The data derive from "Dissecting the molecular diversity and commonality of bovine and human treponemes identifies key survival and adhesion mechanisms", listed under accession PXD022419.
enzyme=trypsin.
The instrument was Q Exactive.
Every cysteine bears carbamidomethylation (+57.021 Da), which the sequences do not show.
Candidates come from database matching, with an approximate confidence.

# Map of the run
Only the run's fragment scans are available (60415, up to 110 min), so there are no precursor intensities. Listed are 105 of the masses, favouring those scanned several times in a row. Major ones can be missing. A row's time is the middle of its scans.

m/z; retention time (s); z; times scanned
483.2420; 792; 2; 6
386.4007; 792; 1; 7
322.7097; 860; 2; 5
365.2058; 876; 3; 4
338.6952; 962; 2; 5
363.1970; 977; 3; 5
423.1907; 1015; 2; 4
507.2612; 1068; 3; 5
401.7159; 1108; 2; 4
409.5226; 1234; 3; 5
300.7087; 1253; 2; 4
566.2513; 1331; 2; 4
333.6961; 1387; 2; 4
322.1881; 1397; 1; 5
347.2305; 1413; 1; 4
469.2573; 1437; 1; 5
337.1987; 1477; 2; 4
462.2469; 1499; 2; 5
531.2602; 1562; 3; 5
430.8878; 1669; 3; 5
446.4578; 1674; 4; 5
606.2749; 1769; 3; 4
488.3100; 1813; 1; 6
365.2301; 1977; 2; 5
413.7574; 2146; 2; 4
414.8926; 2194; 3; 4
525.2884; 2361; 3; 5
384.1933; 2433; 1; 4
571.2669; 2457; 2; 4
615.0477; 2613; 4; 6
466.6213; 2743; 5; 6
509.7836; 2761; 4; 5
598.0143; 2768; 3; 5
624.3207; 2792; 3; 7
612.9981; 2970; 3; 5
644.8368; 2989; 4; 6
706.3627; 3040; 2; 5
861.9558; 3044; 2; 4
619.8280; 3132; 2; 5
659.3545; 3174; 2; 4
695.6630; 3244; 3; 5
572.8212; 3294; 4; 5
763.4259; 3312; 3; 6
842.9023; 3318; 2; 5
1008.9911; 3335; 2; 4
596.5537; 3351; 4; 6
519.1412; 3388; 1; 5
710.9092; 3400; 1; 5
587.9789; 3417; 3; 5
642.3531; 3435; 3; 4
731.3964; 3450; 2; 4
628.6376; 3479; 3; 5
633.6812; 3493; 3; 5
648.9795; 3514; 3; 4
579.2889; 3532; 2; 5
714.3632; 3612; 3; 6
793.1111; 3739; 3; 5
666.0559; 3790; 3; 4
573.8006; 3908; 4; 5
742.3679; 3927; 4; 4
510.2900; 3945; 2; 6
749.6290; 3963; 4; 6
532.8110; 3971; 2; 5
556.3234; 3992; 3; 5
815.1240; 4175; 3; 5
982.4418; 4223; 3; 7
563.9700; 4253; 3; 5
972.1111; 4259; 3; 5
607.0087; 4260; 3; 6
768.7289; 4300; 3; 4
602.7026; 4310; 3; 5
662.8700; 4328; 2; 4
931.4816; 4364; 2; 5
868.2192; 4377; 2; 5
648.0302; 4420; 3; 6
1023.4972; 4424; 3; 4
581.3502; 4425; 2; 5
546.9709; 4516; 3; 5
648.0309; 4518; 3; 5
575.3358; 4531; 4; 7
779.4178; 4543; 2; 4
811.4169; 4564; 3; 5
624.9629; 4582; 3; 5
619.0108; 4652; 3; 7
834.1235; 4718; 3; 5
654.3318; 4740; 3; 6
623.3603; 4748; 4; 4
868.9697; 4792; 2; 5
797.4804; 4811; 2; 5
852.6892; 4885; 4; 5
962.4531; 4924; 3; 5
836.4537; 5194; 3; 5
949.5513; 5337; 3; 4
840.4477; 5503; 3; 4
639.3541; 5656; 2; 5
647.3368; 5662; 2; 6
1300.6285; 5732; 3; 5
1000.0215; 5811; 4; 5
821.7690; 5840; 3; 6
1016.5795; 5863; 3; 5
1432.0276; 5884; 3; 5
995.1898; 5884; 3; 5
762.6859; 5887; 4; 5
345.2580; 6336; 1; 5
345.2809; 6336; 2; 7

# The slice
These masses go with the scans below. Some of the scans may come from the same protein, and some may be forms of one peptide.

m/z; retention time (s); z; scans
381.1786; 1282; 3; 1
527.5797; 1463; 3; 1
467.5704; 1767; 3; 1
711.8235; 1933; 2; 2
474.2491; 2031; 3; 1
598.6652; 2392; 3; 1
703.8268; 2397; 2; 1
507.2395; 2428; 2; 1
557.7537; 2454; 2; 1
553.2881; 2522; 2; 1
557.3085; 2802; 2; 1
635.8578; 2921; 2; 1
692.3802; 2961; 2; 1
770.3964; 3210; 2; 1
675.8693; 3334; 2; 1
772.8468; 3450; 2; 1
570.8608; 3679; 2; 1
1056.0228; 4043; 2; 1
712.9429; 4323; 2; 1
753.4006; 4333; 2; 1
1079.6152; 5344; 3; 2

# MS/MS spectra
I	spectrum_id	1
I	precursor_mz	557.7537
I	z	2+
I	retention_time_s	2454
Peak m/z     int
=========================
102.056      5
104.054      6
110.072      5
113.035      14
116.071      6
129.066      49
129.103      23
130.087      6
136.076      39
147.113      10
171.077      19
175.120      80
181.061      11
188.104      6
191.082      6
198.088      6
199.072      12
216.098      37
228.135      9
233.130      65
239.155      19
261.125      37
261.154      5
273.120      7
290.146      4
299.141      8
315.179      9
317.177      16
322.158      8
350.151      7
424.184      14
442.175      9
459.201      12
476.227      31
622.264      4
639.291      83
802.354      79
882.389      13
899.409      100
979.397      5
Call: TNPYYWDR
Confidence in the match: 99%
From: ABC transporter, substrate-binding protein, family 5 (FUT82_03570, A0A0B7GVL9, Treponema phagedenis)
Explained peaks:
y6 899.41
y4 639.29
y1 175.12
y5 802.35
int. PY-CO 233.13
immonium Y 136.08
int. PY 261.13
b2 216.10
y3 476.23
b2-NH3 199.07
y3-NH3 459.20
int. YW-CO 322.16
y2-NH3 273.12
int. YW 350.15
a2 188.10
b2-H2O 198.09
y4-NH3 622.26
y2 290.15

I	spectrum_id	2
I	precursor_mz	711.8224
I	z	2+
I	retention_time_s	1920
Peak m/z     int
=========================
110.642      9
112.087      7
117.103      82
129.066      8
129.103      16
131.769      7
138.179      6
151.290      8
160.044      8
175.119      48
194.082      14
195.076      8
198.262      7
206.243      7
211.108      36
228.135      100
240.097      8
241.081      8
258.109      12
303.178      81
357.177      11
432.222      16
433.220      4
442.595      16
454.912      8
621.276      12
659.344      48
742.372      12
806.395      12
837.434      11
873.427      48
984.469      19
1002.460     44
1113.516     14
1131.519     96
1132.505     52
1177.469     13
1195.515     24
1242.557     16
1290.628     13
Call: VQEEMM[Oxidation]NLEQR
Confidence in the match: 95%
Other candidates: VQEEM[Oxidation]MNLEQR (5%)
From: Lipopolysaccharide biosynthesis protein (FUT82_06845, A0AAE6M6M9, Treponema phagedenis)
Explained peaks, assuming the first:
b2 228.14
y9-CH4SO 1131.52
y2 303.18
y5 659.34
y1 175.12
y7-CH4SO 873.43
b2-NH3 211.11
y9 1195.52
y3 432.22
y6 806.40
b3 357.18
immonium R-NH3 112.09

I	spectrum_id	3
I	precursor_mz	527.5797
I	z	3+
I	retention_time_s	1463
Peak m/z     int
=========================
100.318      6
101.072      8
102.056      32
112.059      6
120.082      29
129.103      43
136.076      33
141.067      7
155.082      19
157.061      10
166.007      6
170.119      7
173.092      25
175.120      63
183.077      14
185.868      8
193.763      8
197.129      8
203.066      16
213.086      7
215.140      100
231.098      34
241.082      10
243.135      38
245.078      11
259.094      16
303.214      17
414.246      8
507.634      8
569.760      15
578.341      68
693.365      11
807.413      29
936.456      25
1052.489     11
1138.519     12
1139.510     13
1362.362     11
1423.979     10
Call: IEEASDENDFQKR
Confidence in the match: 99%
From: ABC transporter, substrate-binding protein, family 5 (FUT82_03570, A0A0B7GVL9, Treponema phagedenis)
Explained peaks:
a2 215.14
y4 578.34
y1 175.12
b2 243.14
int. EE-CO 231.10
immonium E 102.06
immonium F 120.08
y6 807.41
y7 936.46
y2 303.21
int. SD 203.07
int. EE 259.09
y9^2 569.76
y9 1138.52
y5 693.37
int. DE 245.08
int. EE-H2O 241.08
immonium Q 101.07
y3-NH3 414.25

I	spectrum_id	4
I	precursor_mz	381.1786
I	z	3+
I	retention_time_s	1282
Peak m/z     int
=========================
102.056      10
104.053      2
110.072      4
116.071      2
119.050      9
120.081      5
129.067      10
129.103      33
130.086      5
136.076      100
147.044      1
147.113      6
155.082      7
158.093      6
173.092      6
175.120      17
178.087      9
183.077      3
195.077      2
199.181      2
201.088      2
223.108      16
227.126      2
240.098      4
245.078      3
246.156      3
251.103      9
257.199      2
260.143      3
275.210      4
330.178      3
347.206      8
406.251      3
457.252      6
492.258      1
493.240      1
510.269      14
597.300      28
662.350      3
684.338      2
Call: none found

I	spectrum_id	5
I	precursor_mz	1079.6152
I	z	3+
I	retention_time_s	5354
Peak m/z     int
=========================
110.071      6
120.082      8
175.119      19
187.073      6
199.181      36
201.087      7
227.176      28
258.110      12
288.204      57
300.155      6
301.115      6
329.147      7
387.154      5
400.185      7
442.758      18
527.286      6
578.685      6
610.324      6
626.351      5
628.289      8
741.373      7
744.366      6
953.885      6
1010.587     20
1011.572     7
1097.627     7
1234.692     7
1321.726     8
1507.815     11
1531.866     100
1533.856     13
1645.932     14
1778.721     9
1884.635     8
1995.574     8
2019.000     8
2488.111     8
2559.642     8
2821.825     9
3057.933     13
Call: LLADAEQILLDNAVILPLSHSPAINVIDLR
Confidence in the match: 90%
From: ABC transporter, substrate-binding protein, family 5 (FUT82_03570, A0A0B7GVL9, Treponema phagedenis)
Explained peaks:
y14 1531.87
y2 288.20
a2 199.18
b2 227.18
y9 1010.59
y1 175.12
int. EQ 258.11
y12 1321.73
int. DNAV 400.19
int. AE 201.09
y10 1097.63
y11 1234.69
b7 741.37
int. AEQ 329.15
immonium H 110.07
int. AD 187.07
int. DNA 301.12
int. LAD 300.16
int. ADAE 387.15

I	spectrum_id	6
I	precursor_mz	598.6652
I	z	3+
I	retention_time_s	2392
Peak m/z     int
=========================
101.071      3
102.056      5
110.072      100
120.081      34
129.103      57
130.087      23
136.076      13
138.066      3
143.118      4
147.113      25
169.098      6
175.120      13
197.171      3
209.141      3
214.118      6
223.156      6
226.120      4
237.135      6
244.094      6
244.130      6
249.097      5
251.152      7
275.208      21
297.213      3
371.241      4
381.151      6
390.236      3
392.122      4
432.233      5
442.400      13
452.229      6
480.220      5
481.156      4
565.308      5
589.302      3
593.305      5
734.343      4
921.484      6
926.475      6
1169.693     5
Call: no peptide assigned

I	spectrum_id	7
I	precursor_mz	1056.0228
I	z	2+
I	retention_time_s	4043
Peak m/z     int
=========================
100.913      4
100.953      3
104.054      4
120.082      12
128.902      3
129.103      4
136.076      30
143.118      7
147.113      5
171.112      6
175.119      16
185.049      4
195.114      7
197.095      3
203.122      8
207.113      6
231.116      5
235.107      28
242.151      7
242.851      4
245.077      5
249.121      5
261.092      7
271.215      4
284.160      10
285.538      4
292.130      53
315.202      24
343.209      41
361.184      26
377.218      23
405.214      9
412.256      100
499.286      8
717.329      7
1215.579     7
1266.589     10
Call: YAGLIDELCVTNDFSPPAK picked at isotope +1
Confidence in the match: 90%
From: Fibronectin type III domain protein (FUT82_06470, A0A0B7GVV6, Treponema phagedenis)
Explained peaks:
y4 412.26
b3 292.13
immonium Y 136.08
b2 235.11
y3 315.20
a4 377.22
immonium F 120.08
b4 405.21
y5 499.29
int. PP 195.11
int. GL-CO 143.12
int. AGL 242.15
int. GL 171.11
a2 207.11
int. DE 245.08
y1 147.11
y1-H2O 129.10

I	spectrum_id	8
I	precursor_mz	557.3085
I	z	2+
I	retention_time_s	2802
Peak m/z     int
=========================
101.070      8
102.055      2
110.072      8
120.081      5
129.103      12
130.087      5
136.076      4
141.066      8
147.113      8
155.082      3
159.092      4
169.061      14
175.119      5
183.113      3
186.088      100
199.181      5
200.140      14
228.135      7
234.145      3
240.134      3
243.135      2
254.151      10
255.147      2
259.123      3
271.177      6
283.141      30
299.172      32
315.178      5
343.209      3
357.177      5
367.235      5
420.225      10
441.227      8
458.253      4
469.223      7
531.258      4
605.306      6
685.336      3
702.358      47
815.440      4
Call: ANLIPGQWSK
Confidence in the match: 99%
From: Fibronectin type III domain protein (FUT82_06470, A0A0B7GVV6, Treponema phagedenis)
Explained peaks:
b2 186.09
y6 702.36
b3 299.17
int. PGQ 283.14
b2-NH3 169.06
int. NL-CO 200.14
y1-H2O 129.10
y3 420.23
immonium Q 101.07
y1 147.11
int. NL 228.14
int. PGQW 469.22
a3 271.18
y5 605.31
y1-NH3 130.09
y7 815.44
immonium W 159.09
y4-NH3 531.26
y2 234.15
y6-NH3 685.34
int. PG 155.08

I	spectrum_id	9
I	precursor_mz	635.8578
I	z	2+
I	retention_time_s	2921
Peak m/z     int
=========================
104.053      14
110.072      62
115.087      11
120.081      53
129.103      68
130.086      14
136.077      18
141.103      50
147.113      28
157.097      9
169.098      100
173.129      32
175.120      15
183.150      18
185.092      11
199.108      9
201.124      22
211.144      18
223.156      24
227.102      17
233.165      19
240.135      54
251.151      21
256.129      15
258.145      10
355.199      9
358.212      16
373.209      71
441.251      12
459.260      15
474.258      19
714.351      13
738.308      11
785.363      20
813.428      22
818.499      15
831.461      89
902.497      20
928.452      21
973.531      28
Call: ISPAAPLFTPEK
Confidence in the match: 99%
From: Methionyl-tRNA formyltransferase (fmt, A0AAE6IT65, Treponema phagedenis)
Explained peaks:
y7 831.46
y3 373.21
y1-H2O 129.10
int. PAA 240.14
immonium F 120.08
a2 173.13
y1 147.11
y9 973.53
b2 201.12
y8 902.50
y4 474.26
int. PLF 358.21
int. SPA 256.13
int. PLFT 459.26
y1-NH3 130.09
y2-H2O 258.15
y3-H2O 355.20

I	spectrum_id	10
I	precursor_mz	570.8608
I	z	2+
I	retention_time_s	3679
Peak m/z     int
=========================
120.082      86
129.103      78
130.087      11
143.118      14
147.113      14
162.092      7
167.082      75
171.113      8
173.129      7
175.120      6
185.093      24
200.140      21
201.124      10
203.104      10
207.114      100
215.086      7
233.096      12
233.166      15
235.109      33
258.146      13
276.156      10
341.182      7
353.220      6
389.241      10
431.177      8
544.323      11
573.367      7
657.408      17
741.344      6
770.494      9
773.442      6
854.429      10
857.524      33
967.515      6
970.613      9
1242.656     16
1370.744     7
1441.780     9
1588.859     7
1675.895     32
Call: GIISLIQLQR
Confidence in the match: 90%
From: Methionyl-tRNA formyltransferase (fmt, A0AAE6IT65, Treponema phagedenis)
Explained peaks:
y7 857.52
y5 657.41
a2 143.12
y4 544.32
y8 970.61
y6 770.49
b2 171.11
y1 175.12
b4-H2O 353.22
Another precursor seems to contribute: EMSFISFAKPDKEAEALLEK, charge 4, m/z 571.55; its peaks: y1 147.11, y2 276.16, y3 389.24, y5 573.37, y7 773.44, y11 1242.66, y14 1588.86, y15 1675.90

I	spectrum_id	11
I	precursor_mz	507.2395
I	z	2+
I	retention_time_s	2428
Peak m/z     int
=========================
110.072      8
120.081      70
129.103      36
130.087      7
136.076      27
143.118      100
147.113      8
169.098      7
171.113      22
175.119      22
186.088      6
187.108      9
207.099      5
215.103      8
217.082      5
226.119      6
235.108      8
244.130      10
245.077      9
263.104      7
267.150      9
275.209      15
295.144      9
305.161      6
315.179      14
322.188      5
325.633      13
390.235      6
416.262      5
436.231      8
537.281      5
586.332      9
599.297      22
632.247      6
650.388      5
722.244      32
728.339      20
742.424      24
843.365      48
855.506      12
Call: GIDEYNFR
Confidence in the match: 99%
From: ABC transporter, substrate-binding protein, family 5 (FUT82_03570, A0A0B7GVL9, Treponema phagedenis)
Explained peaks:
a2 143.12
immonium F 120.08
y6 843.37
immonium Y 136.08
b2 171.11
y1 175.12
y4 599.30
y5 728.34
int. DE 245.08
y3 436.23
y2-NH3 305.16
y2 322.19
int. DE-CO 217.08

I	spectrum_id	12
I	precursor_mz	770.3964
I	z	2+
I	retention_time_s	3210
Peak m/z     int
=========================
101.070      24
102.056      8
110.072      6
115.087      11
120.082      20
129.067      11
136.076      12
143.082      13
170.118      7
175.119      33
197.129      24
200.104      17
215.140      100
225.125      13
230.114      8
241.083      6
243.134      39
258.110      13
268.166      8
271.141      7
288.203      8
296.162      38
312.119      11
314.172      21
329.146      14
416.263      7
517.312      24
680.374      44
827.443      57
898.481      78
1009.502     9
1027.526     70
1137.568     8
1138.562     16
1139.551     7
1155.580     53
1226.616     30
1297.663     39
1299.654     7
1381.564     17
Call: EIAAQEAFYTQLR
Confidence in the match: 99%
From: Lipopolysaccharide biosynthesis protein (FUT82_06845, A0AAE6M6M9, Treponema phagedenis)
Explained peaks:
a2 215.14
y7 898.48
y8 1027.53
y6 827.44
y9 1155.58
y5 680.37
b2 243.13
y11 1297.66
b3-H2O 296.16
y1 175.12
y10 1226.62
immonium Q 101.07
y4 517.31
b3 314.17
immonium F 120.08
int. AQ 200.10
y9-NH3 1138.56
int. AQE 329.15
b2-H2O 225.13
int. AA 143.08
int. QE 258.11
immonium Y 136.08
int. AA-CO 115.09
int. TQ 230.11
a1 102.06
y9-H2O 1137.57
y2 288.20
y3 416.26
int. AAQ 271.14

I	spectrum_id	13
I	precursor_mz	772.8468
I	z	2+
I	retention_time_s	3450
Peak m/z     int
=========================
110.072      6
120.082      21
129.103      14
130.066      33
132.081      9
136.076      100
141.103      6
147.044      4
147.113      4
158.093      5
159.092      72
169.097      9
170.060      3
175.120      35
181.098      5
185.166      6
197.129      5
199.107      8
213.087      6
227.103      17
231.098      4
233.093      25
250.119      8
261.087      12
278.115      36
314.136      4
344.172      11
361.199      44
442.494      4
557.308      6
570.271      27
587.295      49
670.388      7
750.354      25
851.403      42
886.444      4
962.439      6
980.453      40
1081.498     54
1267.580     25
Call: YNWTETYPEWR
Confidence in the match: 99%
From: Fibronectin type III domain protein (FUT82_06470, A0A0B7GVV6, Treponema phagedenis)
Explained peaks:
immonium Y 136.08
immonium W 159.09
y8 1081.50
y4 587.30
y2 361.20
y6 851.40
y7 980.45
b2 278.12
y1 175.12
y4-NH3 570.27
y5 750.35
y9 1267.58
int. PE 227.10
b2-NH3 261.09
y2-NH3 344.17
a2 250.12
int. PE-CO 199.11
int. TE-H2O 213.09
y7-H2O 962.44
y1-NH3 158.09
int. TE 231.10

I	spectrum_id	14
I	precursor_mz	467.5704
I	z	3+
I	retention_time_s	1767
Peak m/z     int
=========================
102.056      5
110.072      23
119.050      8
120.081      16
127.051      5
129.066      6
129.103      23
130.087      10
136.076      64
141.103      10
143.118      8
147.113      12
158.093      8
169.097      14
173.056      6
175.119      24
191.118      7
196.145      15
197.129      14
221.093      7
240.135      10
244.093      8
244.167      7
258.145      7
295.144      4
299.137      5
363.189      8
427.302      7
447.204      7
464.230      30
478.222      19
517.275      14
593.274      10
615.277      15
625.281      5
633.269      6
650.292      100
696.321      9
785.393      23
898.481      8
Call: YGNPAIGLHSSER
Confidence in the match: 99%
From: Fibronectin type III domain protein (FUT82_06470, A0A0B7GVV6, Treponema phagedenis)
Explained peaks:
immonium Y 136.08
y1 175.12
immonium H 110.07
y7 785.39
y4 478.22
y5 615.28
y8 898.48
y1-NH3 158.09
b2 221.09
immonium E 102.06
y5-H2O^2 299.14

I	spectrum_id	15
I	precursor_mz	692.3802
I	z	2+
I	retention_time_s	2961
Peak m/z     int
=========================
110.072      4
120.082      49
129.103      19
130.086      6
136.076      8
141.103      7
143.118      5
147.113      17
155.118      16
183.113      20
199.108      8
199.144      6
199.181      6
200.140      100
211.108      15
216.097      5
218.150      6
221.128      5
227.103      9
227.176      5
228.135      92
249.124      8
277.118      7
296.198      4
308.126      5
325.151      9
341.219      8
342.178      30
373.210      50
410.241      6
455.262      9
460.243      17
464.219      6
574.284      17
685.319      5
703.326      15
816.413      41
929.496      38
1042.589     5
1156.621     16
Call: NLNIILENSPEK
Confidence in the match: 99%
From: ABC transporter, substrate-binding protein, family 5 (FUT82_03570, A0A0B7GVL9, Treponema phagedenis)
Explained peaks:
a2 200.14
b2 228.14
y3 373.21
y7 816.41
y8 929.50
b3 342.18
y1-H2O 129.10
y5 574.28
y1 147.11
y4 460.24
y10 1156.62
b2-NH3 211.11
y6 703.33
b3-NH3 325.15
int. PE 227.10
b4 455.26
int. LNI 341.22
int. PE-CO 199.11
int. II-CO 199.18
y1-NH3 130.09
int. II 227.18
y6-H2O 685.32
y9 1042.59

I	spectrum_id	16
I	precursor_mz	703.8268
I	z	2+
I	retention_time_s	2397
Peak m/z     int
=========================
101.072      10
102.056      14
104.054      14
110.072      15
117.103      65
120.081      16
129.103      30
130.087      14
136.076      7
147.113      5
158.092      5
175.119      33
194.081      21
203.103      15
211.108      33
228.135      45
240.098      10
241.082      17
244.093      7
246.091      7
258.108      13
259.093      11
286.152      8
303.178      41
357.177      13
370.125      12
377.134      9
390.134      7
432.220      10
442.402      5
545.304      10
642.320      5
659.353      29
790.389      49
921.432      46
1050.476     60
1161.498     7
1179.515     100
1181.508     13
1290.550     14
Against scan 2, the neutral mass is about 15.99 Da lighter. The peaks in common include scan 2's b2, b3, y1, y2, y3 and y5. Shifted by that mass: scan 2's y6 to 790.39, y9 to 1179.52.
Call: VQEEMMNLEQR
Confidence in the match: 99%
From: Lipopolysaccharide biosynthesis protein (FUT82_06845, A0AAE6M6M9, Treponema phagedenis)
Explained peaks:
y9 1179.52
y8 1050.48
y6 790.39
y7 921.43
b2 228.14
y2 303.18
b2-NH3 211.11
y1 175.12
y5 659.35
int. EE-H2O 241.08
y10-NH3 1290.55
immonium M 104.05
immonium E 102.06
b3 357.18
int. QE 258.11
int. EE 259.09
immonium Q 101.07
y4 545.30
y3 432.22
int. QE-H2O 240.10
int. MMN 377.13
y2-NH3 286.15
int. EEM 390.13
int. MN 246.09
y9-H2O 1161.50
y1-NH3 158.09
y5-NH3 642.32

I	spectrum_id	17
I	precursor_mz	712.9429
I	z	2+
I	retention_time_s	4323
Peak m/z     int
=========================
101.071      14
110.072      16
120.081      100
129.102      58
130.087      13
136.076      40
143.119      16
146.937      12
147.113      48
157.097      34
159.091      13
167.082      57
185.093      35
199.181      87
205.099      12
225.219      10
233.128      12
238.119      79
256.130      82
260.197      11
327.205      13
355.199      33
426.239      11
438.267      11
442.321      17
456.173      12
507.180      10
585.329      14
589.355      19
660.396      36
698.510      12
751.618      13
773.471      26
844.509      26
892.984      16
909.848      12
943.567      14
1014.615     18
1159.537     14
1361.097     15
Call: LIPSAVALATEVLK
Confidence in the match: 99%
From: Methionyl-tRNA formyltransferase (fmt, A0AAE6IT65, Treponema phagedenis)
Explained peaks:
a2 199.18
int. PSA 256.13
int. PSA-H2O 238.12
y1-H2O 129.10
y1 147.11
y6 660.40
int. PSAV 355.20
y7 773.47
y8 844.51
y5 589.36
y10 1014.62
y9 943.57
y1-NH3 130.09
y2 260.20

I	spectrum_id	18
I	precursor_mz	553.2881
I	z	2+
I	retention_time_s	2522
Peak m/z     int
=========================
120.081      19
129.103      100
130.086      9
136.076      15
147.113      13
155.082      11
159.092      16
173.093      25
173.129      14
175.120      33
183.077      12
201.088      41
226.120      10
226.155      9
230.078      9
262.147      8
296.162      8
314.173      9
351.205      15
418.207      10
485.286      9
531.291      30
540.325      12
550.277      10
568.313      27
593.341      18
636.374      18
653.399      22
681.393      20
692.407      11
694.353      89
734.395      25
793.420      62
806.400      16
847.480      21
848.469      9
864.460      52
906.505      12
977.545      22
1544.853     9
Call: WLSSITENR
Confidence in the match: 90%
From: Fibronectin type III domain protein (FUT82_06470, A0A0B7GVV6, Treponema phagedenis)
Explained peaks:
y1 175.12
immonium W 159.09
y7 806.40
y3 418.21
Another precursor seems to contribute: EAIVYLQDR, charge 2, m/z 553.80; its peaks: b2 201.09, b3 314.17, y4 531.29, y5 694.35, y6 793.42, y7 906.51, y8 977.55

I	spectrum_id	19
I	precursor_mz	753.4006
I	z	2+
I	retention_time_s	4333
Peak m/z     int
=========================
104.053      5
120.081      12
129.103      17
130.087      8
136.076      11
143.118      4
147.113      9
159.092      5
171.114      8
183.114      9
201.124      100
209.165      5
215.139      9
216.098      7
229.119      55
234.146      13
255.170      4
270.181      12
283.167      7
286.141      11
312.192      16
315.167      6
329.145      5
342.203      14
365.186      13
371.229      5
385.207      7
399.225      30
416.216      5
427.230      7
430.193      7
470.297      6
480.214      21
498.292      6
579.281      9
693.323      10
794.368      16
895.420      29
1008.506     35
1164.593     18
Call: DLLGVLTTNVDMSK
Confidence in the match: 99%
From: HAMP domain-containing protein (FUT82_11360, A0AAE6M8L6, Treponema phagedenis)
Explained peaks:
a2 201.12
b2 229.12
y9 1008.51
b4 399.23
y8 895.42
y4 480.21
y11 1164.59
y1-H2O 129.10
y7 794.37
b3 342.20
y3 365.19
y2 234.15
int. LGV 270.18
y6 693.32
y1 147.11
int. LT 215.14
y5 579.28
int. LG 171.11
y1-NH3 130.09
int. TN 216.10
int. TNVD 430.19
b5 498.29
a5 470.30
int. TNV 315.17
int. NVD 329.15
immonium M 104.05
a4 371.23
int. TTNV 416.22
int. LG-CO 143.12

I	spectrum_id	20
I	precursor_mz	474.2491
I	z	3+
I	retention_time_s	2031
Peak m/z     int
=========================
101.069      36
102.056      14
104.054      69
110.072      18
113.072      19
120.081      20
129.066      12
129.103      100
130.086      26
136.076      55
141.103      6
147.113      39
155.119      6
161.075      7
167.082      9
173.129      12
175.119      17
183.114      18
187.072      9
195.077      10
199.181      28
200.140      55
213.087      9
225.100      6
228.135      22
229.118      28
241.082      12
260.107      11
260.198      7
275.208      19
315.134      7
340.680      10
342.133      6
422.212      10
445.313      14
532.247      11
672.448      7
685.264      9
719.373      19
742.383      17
Call: AGMQETMNLAVKK
Confidence in the match: 90%
From: Lipopolysaccharide biosynthesis protein (FUT82_06845, A0AAE6M6M9, Treponema phagedenis)
Explained peaks:
y1-H2O 129.10
immonium M 104.05
y1 147.11
a2 101.07
y1-NH3 130.09
y2 275.21
immonium E 102.06
y4 445.31
b2 129.07
b3 260.11
y6 672.45

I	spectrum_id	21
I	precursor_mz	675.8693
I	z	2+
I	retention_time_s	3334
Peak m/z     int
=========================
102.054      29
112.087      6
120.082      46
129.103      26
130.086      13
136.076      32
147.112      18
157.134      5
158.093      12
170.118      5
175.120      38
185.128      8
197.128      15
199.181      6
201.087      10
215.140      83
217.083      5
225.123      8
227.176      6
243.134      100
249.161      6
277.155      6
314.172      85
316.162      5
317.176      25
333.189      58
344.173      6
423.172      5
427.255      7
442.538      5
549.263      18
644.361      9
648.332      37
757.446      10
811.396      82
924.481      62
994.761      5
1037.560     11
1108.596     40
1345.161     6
Call: IEALLYVTDTGR
Confidence in the match: 99%
From: Fibronectin type III domain protein (FUT82_06470, A0A0B7GVV6, Treponema phagedenis)
Explained peaks:
b2 243.13
b3 314.17
a2 215.14
y7 811.40
y8 924.48
y3 333.19
y10 1108.60
y1 175.12
y6 648.33
immonium Y 136.08
immonium E 102.05
y5 549.26
y1-NH3 158.09
y9 1037.56
int. EA 201.09
b2-H2O 225.12
int. AL 185.13
b4 427.26
int. LL-CO 199.18
int. LY-CO 249.16
int. LL 227.18
immonium R-NH3 112.09
int. LY 277.16
int. AL-CO 157.13
y3-NH3 316.16
int. TD 217.08

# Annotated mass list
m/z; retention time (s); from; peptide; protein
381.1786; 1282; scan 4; no label; -
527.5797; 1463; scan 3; IEEASDENDFQKR; ABC transporter, substrate-binding protein, family 5 (A0A0B7GVL9)
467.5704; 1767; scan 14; YGNPAIGLHSSER; Fibronectin type III domain protein (A0A0B7GVV6)
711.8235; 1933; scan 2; VQEEMM[Oxidation]NLEQR (site uncertain); Lipopolysaccharide biosynthesis protein (A0AAE6M6M9)
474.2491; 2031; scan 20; AGMQETMNLAVKK; Lipopolysaccharide biosynthesis protein (A0AAE6M6M9)
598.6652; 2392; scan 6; no label; -
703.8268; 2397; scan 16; VQEEMMNLEQR; Lipopolysaccharide biosynthesis protein (A0AAE6M6M9)
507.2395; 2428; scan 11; GIDEYNFR; ABC transporter, substrate-binding protein, family 5 (A0A0B7GVL9)
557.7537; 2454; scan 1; TNPYYWDR; ABC transporter, substrate-binding protein, family 5 (A0A0B7GVL9)
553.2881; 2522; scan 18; WLSSITENR; Fibronectin type III domain protein (A0A0B7GVV6)
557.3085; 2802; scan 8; ANLIPGQWSK; Fibronectin type III domain protein (A0A0B7GVV6)
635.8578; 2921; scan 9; ISPAAPLFTPEK; fmt
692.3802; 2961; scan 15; NLNIILENSPEK; ABC transporter, substrate-binding protein, family 5 (A0A0B7GVL9)
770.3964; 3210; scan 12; EIAAQEAFYTQLR; Lipopolysaccharide biosynthesis protein (A0AAE6M6M9)
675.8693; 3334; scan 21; IEALLYVTDTGR; Fibronectin type III domain protein (A0A0B7GVV6)
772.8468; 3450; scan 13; YNWTETYPEWR; Fibronectin type III domain protein (A0A0B7GVV6)
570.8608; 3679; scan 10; GIISLIQLQR; fmt
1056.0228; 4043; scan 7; YAGLIDELCVTNDFSPPAK picked at isotope +1; Fibronectin type III domain protein (A0A0B7GVV6)
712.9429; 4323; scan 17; LIPSAVALATEVLK; fmt
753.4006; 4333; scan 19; DLLGVLTTNVDMSK; HAMP domain-containing protein (A0AAE6M8L6)
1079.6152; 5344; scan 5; LLADAEQILLDNAVILPLSHSPAINVIDLR; ABC transporter, substrate-binding protein, family 5 (A0A0B7GVL9)

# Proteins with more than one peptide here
- Scans 1, 3, 5, 11 and 15: 5 peptides of ABC transporter, substrate-binding protein, family 5 (FUT82_03570, A0A0B7GVL9, Treponema phagedenis). These scans cover residues 239-246, 253-264, 353-360, 467-479 and 482-511 of its 555 residues.
- Scans 2, 12, 16 and 20: 3 peptides of Lipopolysaccharide biosynthesis protein (FUT82_06845, A0AAE6M6M9, Treponema phagedenis). These scans cover residues 195-207 and 243-266 of its 332 residues.
- Scans 7, 8, 13, 14, 18 and 21: 6 peptides of Fibronectin type III domain protein (FUT82_06470, A0A0B7GVV6, Treponema phagedenis). These scans cover residues 49-61, 157-165, 205-214, 234-245, 267-285 and 343-353 of its 497 residues.
- Scans 9, 10 and 17: 3 peptides of Methionyl-tRNA formyltransferase (fmt, A0AAE6IT65, Treponema phagedenis). These scans cover residues 43-56, 61-72 and 286-295 of its 322 residues.